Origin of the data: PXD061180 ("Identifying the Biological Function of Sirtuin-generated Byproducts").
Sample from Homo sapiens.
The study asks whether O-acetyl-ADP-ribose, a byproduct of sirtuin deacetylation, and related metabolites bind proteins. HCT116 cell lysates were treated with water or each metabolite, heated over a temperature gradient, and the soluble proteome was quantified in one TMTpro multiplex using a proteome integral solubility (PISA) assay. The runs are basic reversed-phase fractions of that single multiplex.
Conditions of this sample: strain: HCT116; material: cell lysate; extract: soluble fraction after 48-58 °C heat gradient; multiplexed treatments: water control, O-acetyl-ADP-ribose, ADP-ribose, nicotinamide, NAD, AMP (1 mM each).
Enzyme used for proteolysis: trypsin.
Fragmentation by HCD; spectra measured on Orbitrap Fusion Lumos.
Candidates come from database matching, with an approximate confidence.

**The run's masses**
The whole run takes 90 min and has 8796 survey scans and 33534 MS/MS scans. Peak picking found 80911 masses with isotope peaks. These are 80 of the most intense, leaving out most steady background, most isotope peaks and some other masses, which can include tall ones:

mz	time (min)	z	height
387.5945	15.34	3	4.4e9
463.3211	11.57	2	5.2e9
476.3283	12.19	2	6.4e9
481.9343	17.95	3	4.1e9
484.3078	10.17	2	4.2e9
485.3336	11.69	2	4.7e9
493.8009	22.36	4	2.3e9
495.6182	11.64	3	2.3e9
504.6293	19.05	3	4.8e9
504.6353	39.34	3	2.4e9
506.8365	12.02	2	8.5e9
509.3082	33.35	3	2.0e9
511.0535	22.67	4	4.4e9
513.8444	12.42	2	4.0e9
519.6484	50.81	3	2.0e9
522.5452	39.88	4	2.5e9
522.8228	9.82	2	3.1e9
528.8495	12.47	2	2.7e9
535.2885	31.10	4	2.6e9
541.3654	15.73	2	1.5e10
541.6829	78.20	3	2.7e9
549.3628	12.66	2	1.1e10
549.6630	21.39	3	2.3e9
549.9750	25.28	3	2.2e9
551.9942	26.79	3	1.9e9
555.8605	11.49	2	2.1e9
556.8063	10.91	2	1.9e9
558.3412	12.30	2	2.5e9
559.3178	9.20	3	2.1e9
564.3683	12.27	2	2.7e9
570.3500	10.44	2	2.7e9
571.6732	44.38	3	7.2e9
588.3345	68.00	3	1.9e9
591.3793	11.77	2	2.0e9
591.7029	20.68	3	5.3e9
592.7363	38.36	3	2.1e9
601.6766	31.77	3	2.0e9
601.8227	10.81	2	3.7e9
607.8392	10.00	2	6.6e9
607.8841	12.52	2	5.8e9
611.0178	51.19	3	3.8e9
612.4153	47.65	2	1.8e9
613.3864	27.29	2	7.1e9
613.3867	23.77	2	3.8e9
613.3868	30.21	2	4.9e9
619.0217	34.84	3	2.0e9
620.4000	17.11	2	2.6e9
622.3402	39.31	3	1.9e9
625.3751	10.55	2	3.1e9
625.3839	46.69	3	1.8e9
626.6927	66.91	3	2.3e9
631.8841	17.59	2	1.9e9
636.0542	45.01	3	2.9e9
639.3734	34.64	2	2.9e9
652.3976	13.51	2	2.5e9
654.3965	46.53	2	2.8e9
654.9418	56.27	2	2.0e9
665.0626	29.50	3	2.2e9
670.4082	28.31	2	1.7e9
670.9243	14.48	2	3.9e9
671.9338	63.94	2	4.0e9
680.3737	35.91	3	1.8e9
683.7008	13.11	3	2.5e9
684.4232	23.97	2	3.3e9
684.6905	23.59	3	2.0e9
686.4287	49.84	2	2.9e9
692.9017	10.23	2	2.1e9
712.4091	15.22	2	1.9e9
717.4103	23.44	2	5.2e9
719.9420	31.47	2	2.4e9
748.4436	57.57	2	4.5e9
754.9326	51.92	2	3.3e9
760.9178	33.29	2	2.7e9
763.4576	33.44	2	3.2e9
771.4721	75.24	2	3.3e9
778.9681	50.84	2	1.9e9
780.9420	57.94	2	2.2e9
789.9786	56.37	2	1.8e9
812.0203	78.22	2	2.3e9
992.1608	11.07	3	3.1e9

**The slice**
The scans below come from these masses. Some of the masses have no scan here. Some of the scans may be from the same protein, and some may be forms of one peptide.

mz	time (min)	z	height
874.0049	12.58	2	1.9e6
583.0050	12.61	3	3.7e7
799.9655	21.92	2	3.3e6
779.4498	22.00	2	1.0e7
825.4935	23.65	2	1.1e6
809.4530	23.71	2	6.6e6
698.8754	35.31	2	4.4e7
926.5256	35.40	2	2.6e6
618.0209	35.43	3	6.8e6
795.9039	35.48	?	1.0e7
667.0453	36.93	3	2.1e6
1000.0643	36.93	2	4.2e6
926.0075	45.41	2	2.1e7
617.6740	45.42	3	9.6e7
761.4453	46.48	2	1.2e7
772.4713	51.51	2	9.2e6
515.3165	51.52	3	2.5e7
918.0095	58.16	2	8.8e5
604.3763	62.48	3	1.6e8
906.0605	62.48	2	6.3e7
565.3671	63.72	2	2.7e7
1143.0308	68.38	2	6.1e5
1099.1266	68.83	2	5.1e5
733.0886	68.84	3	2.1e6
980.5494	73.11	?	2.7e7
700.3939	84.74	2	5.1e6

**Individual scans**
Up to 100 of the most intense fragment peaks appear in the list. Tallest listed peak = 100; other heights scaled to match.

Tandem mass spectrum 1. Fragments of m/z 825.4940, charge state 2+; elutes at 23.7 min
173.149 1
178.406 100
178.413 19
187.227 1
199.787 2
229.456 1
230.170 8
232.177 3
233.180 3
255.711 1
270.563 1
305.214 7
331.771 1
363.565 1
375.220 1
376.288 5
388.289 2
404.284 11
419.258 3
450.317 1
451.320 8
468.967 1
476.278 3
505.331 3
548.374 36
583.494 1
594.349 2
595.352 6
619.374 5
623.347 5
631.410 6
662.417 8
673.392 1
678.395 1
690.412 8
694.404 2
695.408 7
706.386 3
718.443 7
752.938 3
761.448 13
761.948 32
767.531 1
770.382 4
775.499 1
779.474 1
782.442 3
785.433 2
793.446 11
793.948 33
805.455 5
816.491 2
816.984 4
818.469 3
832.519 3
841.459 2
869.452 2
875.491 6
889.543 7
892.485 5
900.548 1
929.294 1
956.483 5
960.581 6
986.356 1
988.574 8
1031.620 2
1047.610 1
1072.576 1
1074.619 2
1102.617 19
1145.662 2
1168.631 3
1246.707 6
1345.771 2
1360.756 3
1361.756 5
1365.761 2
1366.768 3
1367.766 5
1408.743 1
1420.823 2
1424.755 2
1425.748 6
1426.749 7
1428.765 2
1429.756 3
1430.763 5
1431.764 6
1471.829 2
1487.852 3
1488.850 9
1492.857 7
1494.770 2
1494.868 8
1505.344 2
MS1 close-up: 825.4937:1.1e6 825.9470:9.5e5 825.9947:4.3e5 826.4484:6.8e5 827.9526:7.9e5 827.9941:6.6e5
Proposed peptide: (tmtpro)-VTNAAGGLNPK(tmtpro)
Est. probability: 99%
Source protein: Purine nucleoside phosphorylase (PNP, P00491)
Assignments:
ion	m/z
y1	451.32
y2	548.37
y3	662.42
y4	775.50
y5	832.52
y6	889.54
y7	960.58
y8	1031.62
y9	1145.66
y10	1246.71
b1	404.28
b2	505.33
b3	619.37
b4	690.41
b5	761.45
b6	818.47
b7	875.49
b8	988.57
b9	1102.62
a1	376.29
a9	1074.62
prec-H2O++	816.49
prec-NH3++	816.98
cleaved tag	305.21

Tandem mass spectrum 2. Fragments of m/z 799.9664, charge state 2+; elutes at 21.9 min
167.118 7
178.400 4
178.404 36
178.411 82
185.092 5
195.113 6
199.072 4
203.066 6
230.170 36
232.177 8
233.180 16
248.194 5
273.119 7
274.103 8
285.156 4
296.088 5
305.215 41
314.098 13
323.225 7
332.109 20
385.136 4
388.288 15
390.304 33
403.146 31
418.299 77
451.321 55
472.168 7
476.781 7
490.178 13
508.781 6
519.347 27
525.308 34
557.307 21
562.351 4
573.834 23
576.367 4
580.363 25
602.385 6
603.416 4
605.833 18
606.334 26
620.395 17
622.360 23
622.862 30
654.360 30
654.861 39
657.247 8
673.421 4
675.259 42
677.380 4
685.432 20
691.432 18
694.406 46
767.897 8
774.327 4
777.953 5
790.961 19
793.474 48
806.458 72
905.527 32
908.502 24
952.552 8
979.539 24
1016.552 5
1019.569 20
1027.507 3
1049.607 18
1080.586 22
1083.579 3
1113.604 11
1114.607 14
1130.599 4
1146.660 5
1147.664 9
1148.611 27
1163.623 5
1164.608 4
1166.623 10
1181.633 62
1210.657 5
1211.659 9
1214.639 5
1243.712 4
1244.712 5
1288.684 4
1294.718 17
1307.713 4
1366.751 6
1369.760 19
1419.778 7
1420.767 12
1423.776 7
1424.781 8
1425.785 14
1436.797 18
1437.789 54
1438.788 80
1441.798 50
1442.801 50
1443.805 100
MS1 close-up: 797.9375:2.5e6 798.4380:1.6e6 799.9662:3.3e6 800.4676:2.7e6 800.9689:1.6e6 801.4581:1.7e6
Proposed peptide: (tmtpro)-ITTADVNEK(tmtpro)
Est. probability: 99%
Source protein: NF-X1-type zinc finger protein NFXL1 (NFXL1, Q6ZNB6)
Assignments:
ion	m/z
y1	451.32
y2	580.36
y3	694.41
y4	793.47
y5	908.50
y6	979.54
y7	1080.59
y8	1181.63
b1	418.30
b2	519.35
b3	620.40
b4	691.43
b5	806.46
b6	905.53
b7	1019.57
b8	1148.61
y2-H2O	562.35
y3-NH3	677.38
y8-H2O	1163.62
y8-NH3	1164.61
b3-H2O	602.39
b4-H2O	673.42
b8-H2O	1130.60
a1	390.30
prec-H2O++	790.96
cleaved tag	305.22

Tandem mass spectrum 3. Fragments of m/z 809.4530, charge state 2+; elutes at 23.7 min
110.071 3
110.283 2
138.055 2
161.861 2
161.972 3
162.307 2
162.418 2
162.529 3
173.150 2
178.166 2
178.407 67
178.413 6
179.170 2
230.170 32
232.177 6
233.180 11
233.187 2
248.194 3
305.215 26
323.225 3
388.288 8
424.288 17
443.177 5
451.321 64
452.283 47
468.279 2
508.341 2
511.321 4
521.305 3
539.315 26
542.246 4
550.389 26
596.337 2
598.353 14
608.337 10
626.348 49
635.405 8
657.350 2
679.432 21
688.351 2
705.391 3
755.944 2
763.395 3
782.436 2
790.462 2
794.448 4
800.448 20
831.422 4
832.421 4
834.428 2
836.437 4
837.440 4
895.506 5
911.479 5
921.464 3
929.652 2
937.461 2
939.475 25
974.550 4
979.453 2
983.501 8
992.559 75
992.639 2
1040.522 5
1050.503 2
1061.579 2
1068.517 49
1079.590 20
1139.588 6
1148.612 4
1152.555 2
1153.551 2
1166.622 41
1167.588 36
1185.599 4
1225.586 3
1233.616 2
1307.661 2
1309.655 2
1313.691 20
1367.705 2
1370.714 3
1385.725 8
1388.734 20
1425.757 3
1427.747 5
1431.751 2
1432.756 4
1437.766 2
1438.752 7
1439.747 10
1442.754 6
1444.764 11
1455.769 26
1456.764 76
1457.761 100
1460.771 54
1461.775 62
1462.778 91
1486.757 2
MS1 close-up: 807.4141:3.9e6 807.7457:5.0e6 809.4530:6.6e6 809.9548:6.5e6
Proposed peptide: (tmtpro)-FSSPSEEVK(tmtpro)
Est. probability: 99%
Source protein: Cullin-associated NEDD8-dissociated protein 1 (CAND1, Q86VP6)
Assignments:
ion	m/z
y1	451.32
y2	550.39
y3	679.43
y5	895.51
y6	992.56
y7	1079.59
y8	1166.62
b1	452.28
b2	539.32
b3	626.35
b6	939.48
b7	1068.52
b8	1167.59
y4-H2O	790.46
y6-H2O	974.55
y7-H2O	1061.58
y8-H2O	1148.61
b2-H2O	521.31
b3-H2O	608.34
b4-H2O	705.39
b6-H2O	921.46
b7-H2O	1050.50
a1	424.29
a2	511.32
a3	598.35
a6	911.48
a7	1040.52
a8	1139.59
prec-H2O++	800.45
PSEE internal	443.18
PSEEV internal	542.25
cleaved tag	305.22

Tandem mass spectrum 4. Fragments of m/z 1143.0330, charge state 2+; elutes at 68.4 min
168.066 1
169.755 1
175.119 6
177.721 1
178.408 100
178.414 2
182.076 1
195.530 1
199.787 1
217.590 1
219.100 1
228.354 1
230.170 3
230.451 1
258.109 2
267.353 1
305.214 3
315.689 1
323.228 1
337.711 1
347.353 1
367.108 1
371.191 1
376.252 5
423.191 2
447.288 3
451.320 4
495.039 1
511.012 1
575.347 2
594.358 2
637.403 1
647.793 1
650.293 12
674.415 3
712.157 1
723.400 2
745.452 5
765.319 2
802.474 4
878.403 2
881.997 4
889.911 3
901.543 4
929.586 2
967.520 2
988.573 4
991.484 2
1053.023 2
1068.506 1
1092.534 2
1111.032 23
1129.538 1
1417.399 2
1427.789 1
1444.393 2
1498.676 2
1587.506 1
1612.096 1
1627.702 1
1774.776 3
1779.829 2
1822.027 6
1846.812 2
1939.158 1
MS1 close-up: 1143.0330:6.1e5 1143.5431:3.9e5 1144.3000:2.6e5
Proposed peptide: (tmtpro)-AAFEC(cam)M(ox)YTLLDSC(cam)LDR
Est. probability: 90%
Source protein: Cullin-associated NEDD8-dissociated protein 1 (CAND1, Q86VP6)
Assignments:
ion	m/z
y1	175.12
y5	650.29
y6	765.32
y7	878.40
y8	991.48
y9	1092.53
b1	376.25
b2	447.29
b3	594.36
b4	723.40
y13-CH4SO	1627.70
y14-CH4SO	1774.78
prec-CH4SO++	1111.03
cleaved tag	305.21

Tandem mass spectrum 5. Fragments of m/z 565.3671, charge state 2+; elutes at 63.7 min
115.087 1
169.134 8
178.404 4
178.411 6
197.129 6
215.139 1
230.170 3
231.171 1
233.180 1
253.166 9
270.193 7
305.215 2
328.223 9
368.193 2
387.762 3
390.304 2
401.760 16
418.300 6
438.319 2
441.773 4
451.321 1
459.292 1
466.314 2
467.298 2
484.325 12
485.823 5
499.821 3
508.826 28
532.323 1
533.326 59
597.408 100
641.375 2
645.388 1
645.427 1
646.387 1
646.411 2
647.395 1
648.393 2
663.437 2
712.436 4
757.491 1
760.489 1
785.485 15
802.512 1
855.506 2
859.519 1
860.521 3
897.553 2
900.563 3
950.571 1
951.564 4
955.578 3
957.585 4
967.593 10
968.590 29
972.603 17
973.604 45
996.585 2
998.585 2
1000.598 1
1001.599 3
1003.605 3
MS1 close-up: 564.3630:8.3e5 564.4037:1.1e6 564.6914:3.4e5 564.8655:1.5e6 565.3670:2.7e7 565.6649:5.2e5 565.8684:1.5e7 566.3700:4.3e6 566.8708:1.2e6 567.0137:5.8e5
Proposed peptide: (tmtpro)-IDLRPVL
Est. probability: 99%
Source protein: Cullin-associated NEDD8-dissociated protein 1 (CAND1, Q86VP6)
Assignments:
ion	m/z
y2	231.17
y3	328.22
y4	484.33
y5	597.41
y6	712.44
b1	418.30
b2	533.33
b3	646.41
b4	802.51
b4++	401.76
b6++	499.82
y4-H2O	466.31
y4-NH3	467.30
b4-NH3	785.49
b5-NH3++	441.77
a1	390.30
PV-CO internal	169.13
PV internal	197.13
LR internal	270.19
cleaved tag	305.22

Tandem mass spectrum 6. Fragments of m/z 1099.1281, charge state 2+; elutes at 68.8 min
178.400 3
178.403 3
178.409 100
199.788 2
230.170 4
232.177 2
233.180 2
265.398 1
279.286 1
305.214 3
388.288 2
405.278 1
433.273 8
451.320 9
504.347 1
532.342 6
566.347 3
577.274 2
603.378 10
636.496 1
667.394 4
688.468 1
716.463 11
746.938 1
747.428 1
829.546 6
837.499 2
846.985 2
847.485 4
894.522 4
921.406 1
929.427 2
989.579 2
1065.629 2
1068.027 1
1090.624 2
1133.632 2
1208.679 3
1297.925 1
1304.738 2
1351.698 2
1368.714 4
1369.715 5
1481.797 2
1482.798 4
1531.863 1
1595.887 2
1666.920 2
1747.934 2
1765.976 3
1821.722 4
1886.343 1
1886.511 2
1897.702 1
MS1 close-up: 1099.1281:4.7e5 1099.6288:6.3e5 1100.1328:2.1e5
Proposed peptide: (tmtpro)-QVAIIC(cam)GSGLGGLTDK(tmtpro)
Est. probability: 99%
Source protein: Purine nucleoside phosphorylase (PNP, P00491)
Assignments:
ion	m/z
y1	451.32
y2	566.35
y3	667.39
y5	837.50
y6	894.52
y10	1208.68
y11	1368.71
y12	1481.80
b1	433.27
b2	532.34
b3	603.38
b4	716.46
b5	829.55
b6	989.58
b8	1133.63
y11-NH3	1351.70
a1	405.28
a2	504.35
a4	688.47
prec-NH3++	1090.62
cleaved tag	305.21
y11 M+1	1369.72
y12 M+1	1482.80

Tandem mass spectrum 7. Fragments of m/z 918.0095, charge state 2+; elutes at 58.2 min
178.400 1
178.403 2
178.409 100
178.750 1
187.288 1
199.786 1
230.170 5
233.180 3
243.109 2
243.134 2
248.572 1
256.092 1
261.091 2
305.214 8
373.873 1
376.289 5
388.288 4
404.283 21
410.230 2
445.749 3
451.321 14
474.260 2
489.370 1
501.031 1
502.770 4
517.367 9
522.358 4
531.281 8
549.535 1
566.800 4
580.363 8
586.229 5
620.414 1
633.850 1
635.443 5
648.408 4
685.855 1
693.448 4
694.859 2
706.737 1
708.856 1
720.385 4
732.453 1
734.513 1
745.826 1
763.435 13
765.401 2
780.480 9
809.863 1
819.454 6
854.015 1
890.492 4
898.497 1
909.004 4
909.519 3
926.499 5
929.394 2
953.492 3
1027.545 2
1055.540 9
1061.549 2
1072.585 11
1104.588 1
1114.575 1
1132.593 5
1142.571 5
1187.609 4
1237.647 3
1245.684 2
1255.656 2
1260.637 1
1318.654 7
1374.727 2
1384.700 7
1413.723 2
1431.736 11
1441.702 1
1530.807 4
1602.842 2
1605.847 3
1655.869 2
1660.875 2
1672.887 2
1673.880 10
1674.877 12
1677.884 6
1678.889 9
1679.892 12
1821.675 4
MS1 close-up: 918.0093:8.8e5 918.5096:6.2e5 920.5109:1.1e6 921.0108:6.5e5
Proposed peptide: (tmtpro)-VIMDYESLEK(tmtpro)
Est. probability: 99%
Source protein: Purine nucleoside phosphorylase (PNP, P00491)
Assignments:
ion	m/z
y1	451.32
y2	580.36
y3	693.45
y4	780.48
y5	909.52
y6	1072.59
y7	1187.61
y8	1318.65
y9	1431.74
b1	404.28
b2	517.37
b3	648.41
b4	763.44
b5	926.50
b6	1055.54
b7	1142.57
b8	1255.66
b9	1384.70
y9-H2O	1413.72
b8-H2O	1237.65
a1	376.29
a2	489.37
a3	620.41
a5	898.50
a6	1027.55
a7	1114.58
prec-H2O++	909.00
cleaved tag	305.21

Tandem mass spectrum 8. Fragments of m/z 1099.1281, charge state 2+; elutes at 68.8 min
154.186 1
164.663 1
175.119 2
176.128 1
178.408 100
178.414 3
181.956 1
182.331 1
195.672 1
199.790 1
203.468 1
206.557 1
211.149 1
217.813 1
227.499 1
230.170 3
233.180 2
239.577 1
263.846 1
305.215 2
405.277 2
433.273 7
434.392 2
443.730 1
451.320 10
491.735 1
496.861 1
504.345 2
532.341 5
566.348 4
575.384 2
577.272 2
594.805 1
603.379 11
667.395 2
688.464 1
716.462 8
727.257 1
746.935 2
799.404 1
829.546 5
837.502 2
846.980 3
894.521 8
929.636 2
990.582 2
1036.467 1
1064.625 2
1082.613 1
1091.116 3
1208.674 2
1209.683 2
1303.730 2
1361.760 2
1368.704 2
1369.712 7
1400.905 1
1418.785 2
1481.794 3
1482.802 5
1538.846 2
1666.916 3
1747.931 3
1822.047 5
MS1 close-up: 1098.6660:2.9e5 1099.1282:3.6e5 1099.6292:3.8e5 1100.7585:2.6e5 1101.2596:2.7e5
Same precursor as scan 6 and at about the same time. Shared peaks include scan 6's y1, y2, y3, y5, y6, y10, y11 and y12.
Proposed peptide: (tmtpro)-QVAIIC(cam)GSGLGGLTDK(tmtpro)
Est. probability: 99%
Source protein: Purine nucleoside phosphorylase (PNP, P00491)
Assignments:
ion	m/z
y1	451.32
y2	566.35
y3	667.40
y5	837.50
y6	894.52
y8	1064.63
y10	1208.67
y11	1368.70
y12	1481.79
b1	433.27
b2	532.34
b3	603.38
b4	716.46
b5	829.55
b10	1303.73
y7-NH3	990.58
a1	405.28
a2	504.35
a3	575.38
a4	688.46
cleaved tag	305.22
y10 M+1	1209.68

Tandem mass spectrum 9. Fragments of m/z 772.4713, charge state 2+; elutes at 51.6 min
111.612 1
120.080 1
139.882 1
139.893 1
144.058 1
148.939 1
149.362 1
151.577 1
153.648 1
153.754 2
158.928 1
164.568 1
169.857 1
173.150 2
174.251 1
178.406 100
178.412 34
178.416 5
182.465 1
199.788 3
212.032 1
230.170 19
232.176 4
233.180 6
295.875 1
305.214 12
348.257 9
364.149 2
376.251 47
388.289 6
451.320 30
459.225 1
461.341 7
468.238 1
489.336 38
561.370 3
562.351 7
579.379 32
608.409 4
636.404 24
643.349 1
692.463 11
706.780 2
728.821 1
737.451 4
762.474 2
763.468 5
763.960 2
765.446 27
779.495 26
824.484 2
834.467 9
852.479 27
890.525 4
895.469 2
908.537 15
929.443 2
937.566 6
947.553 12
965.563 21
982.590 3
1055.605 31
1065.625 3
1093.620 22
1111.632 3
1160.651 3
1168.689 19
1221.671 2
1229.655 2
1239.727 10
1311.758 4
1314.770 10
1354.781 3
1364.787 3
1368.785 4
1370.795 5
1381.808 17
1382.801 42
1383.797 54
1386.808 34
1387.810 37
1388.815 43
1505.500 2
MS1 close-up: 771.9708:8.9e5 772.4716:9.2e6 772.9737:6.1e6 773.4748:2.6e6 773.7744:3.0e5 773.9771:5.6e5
Proposed peptide: (tmtpro)-AIFESIQK(tmtpro)
Est. probability: 90%
Could also be: (tmtpro)-ALFESIQK(tmtpro) (10%)
Source protein: Cullin-associated NEDD8-dissociated protein 1 (CAND1, Q86VP6) (or a close relative)
Assignments for the first candidate:
ion	m/z
y1	451.32
y2	579.38
y3	692.46
y4	779.50
y5	908.54
y6	1055.61
y7	1168.69
b1	376.25
b2	489.34
b3	636.40
b4	765.45
b5	852.48
b6	965.56
b7	1093.62
y2-H2O	561.37
y2-NH3	562.35
y4-NH3	762.47
y5-H2O	890.53
b5-H2O	834.47
b6-H2O	947.55
a1	348.26
a2	461.34
a3	608.41
a4	737.45
a5	824.48
a6	937.57
a7	1065.63
prec-H2O++	763.47
prec-NH3++	763.96
FES internal	364.15
immonium F	120.08
cleaved tag	305.21

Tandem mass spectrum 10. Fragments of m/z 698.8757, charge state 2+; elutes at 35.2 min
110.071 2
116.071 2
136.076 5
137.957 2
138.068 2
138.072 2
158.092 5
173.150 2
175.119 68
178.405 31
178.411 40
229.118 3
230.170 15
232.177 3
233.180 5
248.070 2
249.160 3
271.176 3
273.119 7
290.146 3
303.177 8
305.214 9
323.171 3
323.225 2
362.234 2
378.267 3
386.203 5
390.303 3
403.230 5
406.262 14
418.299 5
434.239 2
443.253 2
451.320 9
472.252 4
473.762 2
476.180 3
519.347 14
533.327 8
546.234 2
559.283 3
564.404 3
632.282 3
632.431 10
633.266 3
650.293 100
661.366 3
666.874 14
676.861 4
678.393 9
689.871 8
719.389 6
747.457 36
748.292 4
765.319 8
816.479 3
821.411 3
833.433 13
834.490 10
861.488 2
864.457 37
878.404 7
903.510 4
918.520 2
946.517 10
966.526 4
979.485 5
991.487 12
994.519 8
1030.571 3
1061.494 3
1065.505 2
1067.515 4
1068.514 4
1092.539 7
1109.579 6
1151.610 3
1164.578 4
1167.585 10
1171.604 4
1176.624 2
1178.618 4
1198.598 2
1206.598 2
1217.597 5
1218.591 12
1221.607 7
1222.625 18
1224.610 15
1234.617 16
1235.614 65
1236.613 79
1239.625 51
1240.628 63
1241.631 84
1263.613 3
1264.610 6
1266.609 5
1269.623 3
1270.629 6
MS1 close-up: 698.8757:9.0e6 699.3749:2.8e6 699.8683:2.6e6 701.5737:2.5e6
Compared with scan 4, the neutral mass is about 888.31 Da lighter. Recurring here: scan 4's y1, y5, y6, y7 and y8.
Proposed peptide: (tmtpro)-TLLDSC(cam)LDR
Est. probability: 99%
Source protein: Cullin-associated NEDD8-dissociated protein 1 (CAND1, Q86VP6)
Assignments:
ion	m/z
y1	175.12
y2	290.15
y3	403.23
y5	650.29
y6	765.32
y7	878.40
y8	991.49
b1	406.26
b2	519.35
b3	632.43
b4	747.46
b5	834.49
b6	994.52
b8	1222.63
y1-NH3	158.09
y2-NH3	273.12
y3-NH3	386.20
y4-NH3	546.23
y5-H2O	632.28
y5-NH3	633.27
y6-NH3	748.29
b5-H2O	816.48
a1	378.27
a6	966.53
prec-H2O++	689.87
LDSC(cam) internal	476.18
cleaved tag	305.21

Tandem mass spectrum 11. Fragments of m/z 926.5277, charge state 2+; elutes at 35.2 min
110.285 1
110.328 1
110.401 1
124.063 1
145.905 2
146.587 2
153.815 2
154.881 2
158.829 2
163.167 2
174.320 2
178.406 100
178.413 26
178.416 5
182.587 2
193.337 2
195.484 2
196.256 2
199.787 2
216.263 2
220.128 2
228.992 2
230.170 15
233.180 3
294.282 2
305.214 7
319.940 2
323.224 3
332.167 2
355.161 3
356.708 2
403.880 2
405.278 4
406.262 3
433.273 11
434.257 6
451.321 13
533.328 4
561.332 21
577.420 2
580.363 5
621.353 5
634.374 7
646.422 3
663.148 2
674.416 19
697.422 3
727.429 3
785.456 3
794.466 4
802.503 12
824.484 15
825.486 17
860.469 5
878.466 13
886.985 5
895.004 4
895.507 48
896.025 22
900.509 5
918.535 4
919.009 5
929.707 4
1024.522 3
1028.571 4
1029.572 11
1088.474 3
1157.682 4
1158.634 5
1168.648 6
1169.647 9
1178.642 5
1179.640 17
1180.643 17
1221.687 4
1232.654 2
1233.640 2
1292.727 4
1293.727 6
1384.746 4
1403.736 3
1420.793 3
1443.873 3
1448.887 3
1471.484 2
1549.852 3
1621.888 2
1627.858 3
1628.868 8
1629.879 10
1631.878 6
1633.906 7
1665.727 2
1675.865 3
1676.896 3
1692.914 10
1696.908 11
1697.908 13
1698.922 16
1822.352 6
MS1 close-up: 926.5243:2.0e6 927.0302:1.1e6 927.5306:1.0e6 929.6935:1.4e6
Proposed peptide: (tmtpro)-QQLPEQPFEK(tmtpro)
Est. probability: 99%
Source protein: 28S rRNA (cytosine(4447)-C(5))-methyltransferase (NOP2, P46087)
Assignments:
ion	m/z
y1	451.32
y2	580.36
y3	727.43
y4	824.48
y7	1178.64
b1	433.27
b2	561.33
b3	674.42
b5	900.51
b6	1028.57
a1	405.28
a3	646.42
cleaved tag	305.21

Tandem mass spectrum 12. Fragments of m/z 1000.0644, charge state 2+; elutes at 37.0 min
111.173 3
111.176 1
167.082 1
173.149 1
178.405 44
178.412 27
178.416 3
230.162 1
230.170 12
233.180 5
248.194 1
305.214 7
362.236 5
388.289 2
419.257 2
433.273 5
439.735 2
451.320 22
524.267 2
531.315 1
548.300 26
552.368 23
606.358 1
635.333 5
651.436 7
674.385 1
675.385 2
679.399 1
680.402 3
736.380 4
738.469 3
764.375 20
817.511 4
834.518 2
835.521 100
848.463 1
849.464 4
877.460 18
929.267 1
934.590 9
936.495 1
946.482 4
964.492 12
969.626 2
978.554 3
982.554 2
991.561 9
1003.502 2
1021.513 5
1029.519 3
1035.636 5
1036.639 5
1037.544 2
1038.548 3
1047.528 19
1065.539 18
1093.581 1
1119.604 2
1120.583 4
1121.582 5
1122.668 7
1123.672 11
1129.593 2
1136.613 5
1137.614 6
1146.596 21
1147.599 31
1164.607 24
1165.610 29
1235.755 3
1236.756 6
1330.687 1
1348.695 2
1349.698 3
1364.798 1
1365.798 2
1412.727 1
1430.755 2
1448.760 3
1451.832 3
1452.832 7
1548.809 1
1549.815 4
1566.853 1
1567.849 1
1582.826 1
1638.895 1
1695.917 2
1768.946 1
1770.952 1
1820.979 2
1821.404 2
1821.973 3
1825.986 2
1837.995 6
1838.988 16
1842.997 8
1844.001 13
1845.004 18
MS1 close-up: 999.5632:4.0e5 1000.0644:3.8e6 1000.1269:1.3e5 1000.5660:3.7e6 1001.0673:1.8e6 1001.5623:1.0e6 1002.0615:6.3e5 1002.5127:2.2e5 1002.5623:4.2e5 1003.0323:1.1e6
Proposed peptide: (tmtpro)-GADSELSTVPSVTK(tmtpro)
Est. probability: 99%
Source protein: 28S rRNA (cytosine(4447)-C(5))-methyltransferase (NOP2, P46087)
Assignments:
ion	m/z
y1	451.32
y2	552.37
y3	651.44
y4	738.47
y5	835.52
y6	934.59
y7	1035.64
y8	1122.67
y9	1235.76
y10	1364.80
y11	1451.83
y12	1566.85
b1	362.24
b2	433.27
b3	548.30
b4	635.33
b5	764.38
b6	877.46
b7	964.49
b8	1065.54
b9	1164.61
b11	1348.70
b13	1548.81
y5-H2O	817.51
y10-NH3++	674.39
b7-H2O	946.48
b8-H2O	1047.53
b9-H2O	1146.60
b11-H2O	1330.69
a5	736.38
a6	849.46
a7	936.50
a8	1037.54
a9	1136.61
prec-NH3++	991.56
cleaved tag	305.21
y7 M+1	1036.64
a9 M+1	1137.61
b9 M+1	1165.61
b11 M+1	1349.70
y10 M+1	1365.80
y12 M+1	1567.85

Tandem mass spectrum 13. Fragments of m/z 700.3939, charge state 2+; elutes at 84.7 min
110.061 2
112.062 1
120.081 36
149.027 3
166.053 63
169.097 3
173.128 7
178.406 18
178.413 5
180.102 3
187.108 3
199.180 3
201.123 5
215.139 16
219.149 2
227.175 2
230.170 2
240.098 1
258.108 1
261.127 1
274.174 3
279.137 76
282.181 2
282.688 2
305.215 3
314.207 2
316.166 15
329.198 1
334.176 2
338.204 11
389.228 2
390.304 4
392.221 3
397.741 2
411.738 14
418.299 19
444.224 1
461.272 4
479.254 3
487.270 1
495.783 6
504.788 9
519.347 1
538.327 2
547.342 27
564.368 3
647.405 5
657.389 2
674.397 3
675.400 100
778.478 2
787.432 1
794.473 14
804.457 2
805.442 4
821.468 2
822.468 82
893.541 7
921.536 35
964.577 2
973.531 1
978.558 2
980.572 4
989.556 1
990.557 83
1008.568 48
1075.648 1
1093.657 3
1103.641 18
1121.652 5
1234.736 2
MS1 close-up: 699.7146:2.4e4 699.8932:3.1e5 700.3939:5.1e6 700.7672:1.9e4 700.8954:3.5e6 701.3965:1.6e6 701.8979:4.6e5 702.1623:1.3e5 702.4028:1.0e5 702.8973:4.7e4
Proposed peptide: (tmtpro)-LEQFVSILM(ox)
Est. probability: 99%
Source protein: Purine nucleoside phosphorylase (PNP, P00491)
Assignments:
ion	m/z
y1	166.05
y2	279.14
y3	392.22
y4	479.25
b1	418.30
b2	547.34
b3	675.40
b4	822.47
b5	921.54
b6	1008.57
b7	1121.65
b8	1234.74
y2-CH4SO	215.14
y2-H2O	261.13
b3-H2O	657.39
b4-H2O	804.46
b4-NH3	805.44
b6-H2O	990.56
b7-H2O	1103.64
a1	390.30
a2	519.35
a3	647.41
a4	794.47
a5	893.54
a6	980.57
a7	1093.66
VS-H2O internal	169.10
SI-CO internal	173.13
VS internal	187.11
IL-CO internal	199.18
SI internal	201.12
IL internal	227.18
EQ-H2O internal	240.10
EQ internal	258.11
SIL internal	314.21
FVS-H2O internal	316.17
FVS internal	334.18
immonium F	120.08
cleaved tag	305.22

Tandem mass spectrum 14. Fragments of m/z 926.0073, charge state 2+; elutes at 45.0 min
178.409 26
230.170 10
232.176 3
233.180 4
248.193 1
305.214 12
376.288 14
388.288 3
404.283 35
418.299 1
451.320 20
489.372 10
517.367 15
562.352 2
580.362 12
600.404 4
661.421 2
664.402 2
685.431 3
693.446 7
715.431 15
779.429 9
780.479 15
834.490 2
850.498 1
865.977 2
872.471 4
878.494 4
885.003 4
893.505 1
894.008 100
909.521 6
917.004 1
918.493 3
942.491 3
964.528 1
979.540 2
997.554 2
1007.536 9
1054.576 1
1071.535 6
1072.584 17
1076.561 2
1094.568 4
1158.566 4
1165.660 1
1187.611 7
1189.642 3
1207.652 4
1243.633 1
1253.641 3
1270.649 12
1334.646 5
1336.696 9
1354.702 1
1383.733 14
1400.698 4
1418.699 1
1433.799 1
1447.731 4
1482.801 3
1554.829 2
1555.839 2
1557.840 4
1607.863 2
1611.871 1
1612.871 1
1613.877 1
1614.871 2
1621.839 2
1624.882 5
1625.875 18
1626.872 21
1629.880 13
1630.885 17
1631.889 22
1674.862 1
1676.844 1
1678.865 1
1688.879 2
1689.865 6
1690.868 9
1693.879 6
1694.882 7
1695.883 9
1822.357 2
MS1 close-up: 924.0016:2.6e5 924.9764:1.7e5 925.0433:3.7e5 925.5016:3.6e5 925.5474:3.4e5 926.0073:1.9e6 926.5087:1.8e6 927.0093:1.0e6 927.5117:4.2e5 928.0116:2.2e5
Compared with scan 7, this peptide measures about 16.00 Da heavier. The peaks in common include that scan's b2, y1, y2, y3, y4, y5, y6 and y7. Moved by the same mass: that scan's b3 to 664.40, b4 to 779.43, b5 to 942.49, b6 to 1071.54, b7 to 1158.57.
Proposed peptide: (tmtpro)-VIM(ox)DYESLEK(tmtpro)
Est. probability: 99%
Source protein: Purine nucleoside phosphorylase (PNP, P00491)
Assignments:
ion	m/z
y1	451.32
y2	580.36
y3	693.45
y4	780.48
y5	909.52
y6	1072.58
y7	1187.61
y8	1334.65
y9	1447.73
b1	404.28
b2	517.37
b3	664.40
b4	779.43
b5	942.49
b6	1071.54
b7	1158.57
b9	1400.70
y2-H2O	562.35
y6-H2O	1054.58
y8-CH4SO	1270.65
y9-CH4SO	1383.73
b3-CH4SO	600.40
b4-CH4SO	715.43
b5-CH4SO	878.49
b6-CH4SO	1007.54
b7-CH4SO	1094.57
b8-CH4SO	1207.65
b8-H2O	1253.64
b9-CH4SO	1336.70
a1	376.29
a2	489.37
prec-CH4SO++	894.01
prec-H2O++	917.00
cleaved tag	305.21

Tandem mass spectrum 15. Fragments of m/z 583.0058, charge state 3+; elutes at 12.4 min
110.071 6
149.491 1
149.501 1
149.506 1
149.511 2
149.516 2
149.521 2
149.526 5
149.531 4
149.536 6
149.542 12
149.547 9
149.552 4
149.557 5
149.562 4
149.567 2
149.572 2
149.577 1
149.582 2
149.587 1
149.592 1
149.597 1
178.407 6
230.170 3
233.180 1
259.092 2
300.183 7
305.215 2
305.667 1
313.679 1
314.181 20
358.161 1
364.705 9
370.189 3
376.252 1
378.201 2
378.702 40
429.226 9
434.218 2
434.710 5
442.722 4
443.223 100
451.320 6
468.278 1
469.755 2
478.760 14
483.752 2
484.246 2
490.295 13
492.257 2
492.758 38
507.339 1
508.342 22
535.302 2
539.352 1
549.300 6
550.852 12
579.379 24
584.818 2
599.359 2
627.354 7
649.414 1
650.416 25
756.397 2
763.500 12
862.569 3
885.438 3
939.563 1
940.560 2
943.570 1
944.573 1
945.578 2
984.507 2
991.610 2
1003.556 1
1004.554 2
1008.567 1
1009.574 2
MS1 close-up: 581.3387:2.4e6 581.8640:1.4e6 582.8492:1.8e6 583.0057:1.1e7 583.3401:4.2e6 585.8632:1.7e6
Proposed peptide: (tmtpro)-ANHEEVLAAGK(tmtpro)
Est. probability: 99%
Source protein: Purine nucleoside phosphorylase (PNP, P00491)
Assignments:
ion	m/z
y1	451.32
y2	508.34
y3	579.38
y4	650.42
y5	763.50
y6	862.57
y7	991.61
b1	376.25
b2	490.30
b3	627.35
b3++	314.18
b4	756.40
b4++	378.70
b5	885.44
b5++	443.22
b6	984.51
b6++	492.76
b7++	549.30
b8++	584.82
b3-NH3++	305.67
b4-NH3++	370.19
b5-H2O++	434.22
b5-NH3++	434.71
b6-H2O++	483.75
b6-NH3++	484.25
a3	599.36
EE internal	259.09
EEV internal	358.16
immonium H	110.07
cleaved tag	305.22

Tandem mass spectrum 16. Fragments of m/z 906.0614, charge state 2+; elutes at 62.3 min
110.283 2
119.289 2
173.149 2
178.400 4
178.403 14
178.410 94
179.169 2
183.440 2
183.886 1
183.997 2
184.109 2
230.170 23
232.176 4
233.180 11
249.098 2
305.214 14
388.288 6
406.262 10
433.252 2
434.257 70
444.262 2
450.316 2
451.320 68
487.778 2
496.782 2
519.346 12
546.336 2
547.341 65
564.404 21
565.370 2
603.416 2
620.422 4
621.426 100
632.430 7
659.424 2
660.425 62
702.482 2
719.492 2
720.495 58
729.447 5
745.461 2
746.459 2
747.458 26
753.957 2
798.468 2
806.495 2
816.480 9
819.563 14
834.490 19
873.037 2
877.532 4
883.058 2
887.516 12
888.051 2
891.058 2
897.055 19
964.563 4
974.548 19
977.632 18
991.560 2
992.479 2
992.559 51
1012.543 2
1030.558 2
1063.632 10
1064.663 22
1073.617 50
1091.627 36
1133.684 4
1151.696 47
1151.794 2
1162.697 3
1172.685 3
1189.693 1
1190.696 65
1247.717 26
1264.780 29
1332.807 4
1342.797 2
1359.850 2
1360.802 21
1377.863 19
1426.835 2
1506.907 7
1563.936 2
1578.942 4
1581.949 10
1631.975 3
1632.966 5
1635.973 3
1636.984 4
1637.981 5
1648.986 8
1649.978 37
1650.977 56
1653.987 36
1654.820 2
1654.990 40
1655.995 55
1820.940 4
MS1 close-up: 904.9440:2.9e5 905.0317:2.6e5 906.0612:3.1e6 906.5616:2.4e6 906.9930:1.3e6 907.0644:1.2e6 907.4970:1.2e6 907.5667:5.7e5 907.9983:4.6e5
Proposed peptide: (tmtpro)-EIISSASVVGLK(tmtpro)
Est. probability: 99%
Source protein: Cullin-associated NEDD8-dissociated protein 1 (CAND1, Q86VP6)
Assignments:
ion	m/z
y1	451.32
y2	564.40
y3	621.43
y4	720.50
y5	819.56
y7	977.63
y8	1064.66
y9	1151.70
y10	1264.78
y11	1377.86
b1	434.26
b2	547.34
b3	660.43
b4	747.46
b5	834.49
b7	992.56
b8	1091.63
b9	1190.70
b10	1247.72
b11	1360.80
y3-H2O	603.42
y4-H2O	702.48
y9-H2O	1133.68
y11-H2O	1359.85
b4-H2O	729.45
b5-H2O	816.48
b6-H2O	887.52
b7-H2O	974.55
b8-H2O	1073.62
b9-H2O	1172.69
b11-H2O	1342.80
a1	406.26
a2	519.35
a3	632.43
a5	806.50
a7	964.56
a8	1063.63
a9	1162.70
a11	1332.81
prec-H2O++	897.06
cleaved tag	305.21

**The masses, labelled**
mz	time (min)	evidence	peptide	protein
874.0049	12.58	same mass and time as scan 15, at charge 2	(tmtpro)-ANHEEVLAAGK(tmtpro)	PNP
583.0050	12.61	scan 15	(tmtpro)-ANHEEVLAAGK(tmtpro)	PNP
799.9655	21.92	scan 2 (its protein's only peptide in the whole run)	(tmtpro)-ITTADVNEK(tmtpro)	NFXL1 (rests on one peptide)
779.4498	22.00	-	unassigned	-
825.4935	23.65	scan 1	(tmtpro)-VTNAAGGLNPK(tmtpro)	PNP
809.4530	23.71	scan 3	(tmtpro)-FSSPSEEVK(tmtpro)	CAND1
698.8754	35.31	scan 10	(tmtpro)-TLLDSC(cam)LDR	CAND1
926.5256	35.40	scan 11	(tmtpro)-QQLPEQPFEK(tmtpro)	NOP2
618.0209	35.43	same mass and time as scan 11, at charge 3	(tmtpro)-QQLPEQPFEK(tmtpro)	NOP2
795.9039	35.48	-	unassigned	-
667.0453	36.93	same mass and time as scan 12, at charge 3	(tmtpro)-GADSELSTVPSVTK(tmtpro)	NOP2
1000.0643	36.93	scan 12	(tmtpro)-GADSELSTVPSVTK(tmtpro)	NOP2
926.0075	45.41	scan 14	(tmtpro)-VIM(ox)DYESLEK(tmtpro)	PNP
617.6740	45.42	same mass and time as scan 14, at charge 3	(tmtpro)-VIM(ox)DYESLEK(tmtpro)	PNP
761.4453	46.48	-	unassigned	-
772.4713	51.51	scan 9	(tmtpro)-AIFESIQK(tmtpro)	CAND1 (or a close relative)
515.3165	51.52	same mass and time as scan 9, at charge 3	(tmtpro)-AIFESIQK(tmtpro)	CAND1 (or a close relative)
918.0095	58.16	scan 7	(tmtpro)-VIMDYESLEK(tmtpro)	PNP
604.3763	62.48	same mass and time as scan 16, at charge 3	(tmtpro)-EIISSASVVGLK(tmtpro)	CAND1
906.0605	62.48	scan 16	(tmtpro)-EIISSASVVGLK(tmtpro)	CAND1
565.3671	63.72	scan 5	(tmtpro)-IDLRPVL	CAND1
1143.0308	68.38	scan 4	(tmtpro)-AAFEC(cam)M(ox)YTLLDSC(cam)LDR	CAND1
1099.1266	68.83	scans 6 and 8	(tmtpro)-QVAIIC(cam)GSGLGGLTDK(tmtpro)	PNP
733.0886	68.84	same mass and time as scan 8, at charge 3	(tmtpro)-QVAIIC(cam)GSGLGGLTDK(tmtpro)	PNP
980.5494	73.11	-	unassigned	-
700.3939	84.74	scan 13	(tmtpro)-LEQFVSILM(ox)	PNP

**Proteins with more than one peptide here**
- Scans 1, 6, 7, 8, 13, 14 and 15: 5 peptides of Purine nucleoside phosphorylase (PNP, P00491). These scans cover residues 26-41, 113-123, 245-265 and 271-279 of its 289 residues.
- Scans 3, 4, 5, 9, 10 and 16: 6 peptides of Cullin-associated NEDD8-dissociated protein 1 (CAND1, Q86VP6). These scans cover residues 642-648, 865-873, 915-926, 1084-1099 and 1210-1217 of its 1230 residues. 1 of the peptides could also come from a close relative.
- Scans 11 and 12: 2 peptides of 28S rRNA (cytosine(4447)-C(5))-methyltransferase (NOP2, P46087). These scans cover residues 656-669 and 758-767 of its 812 residues.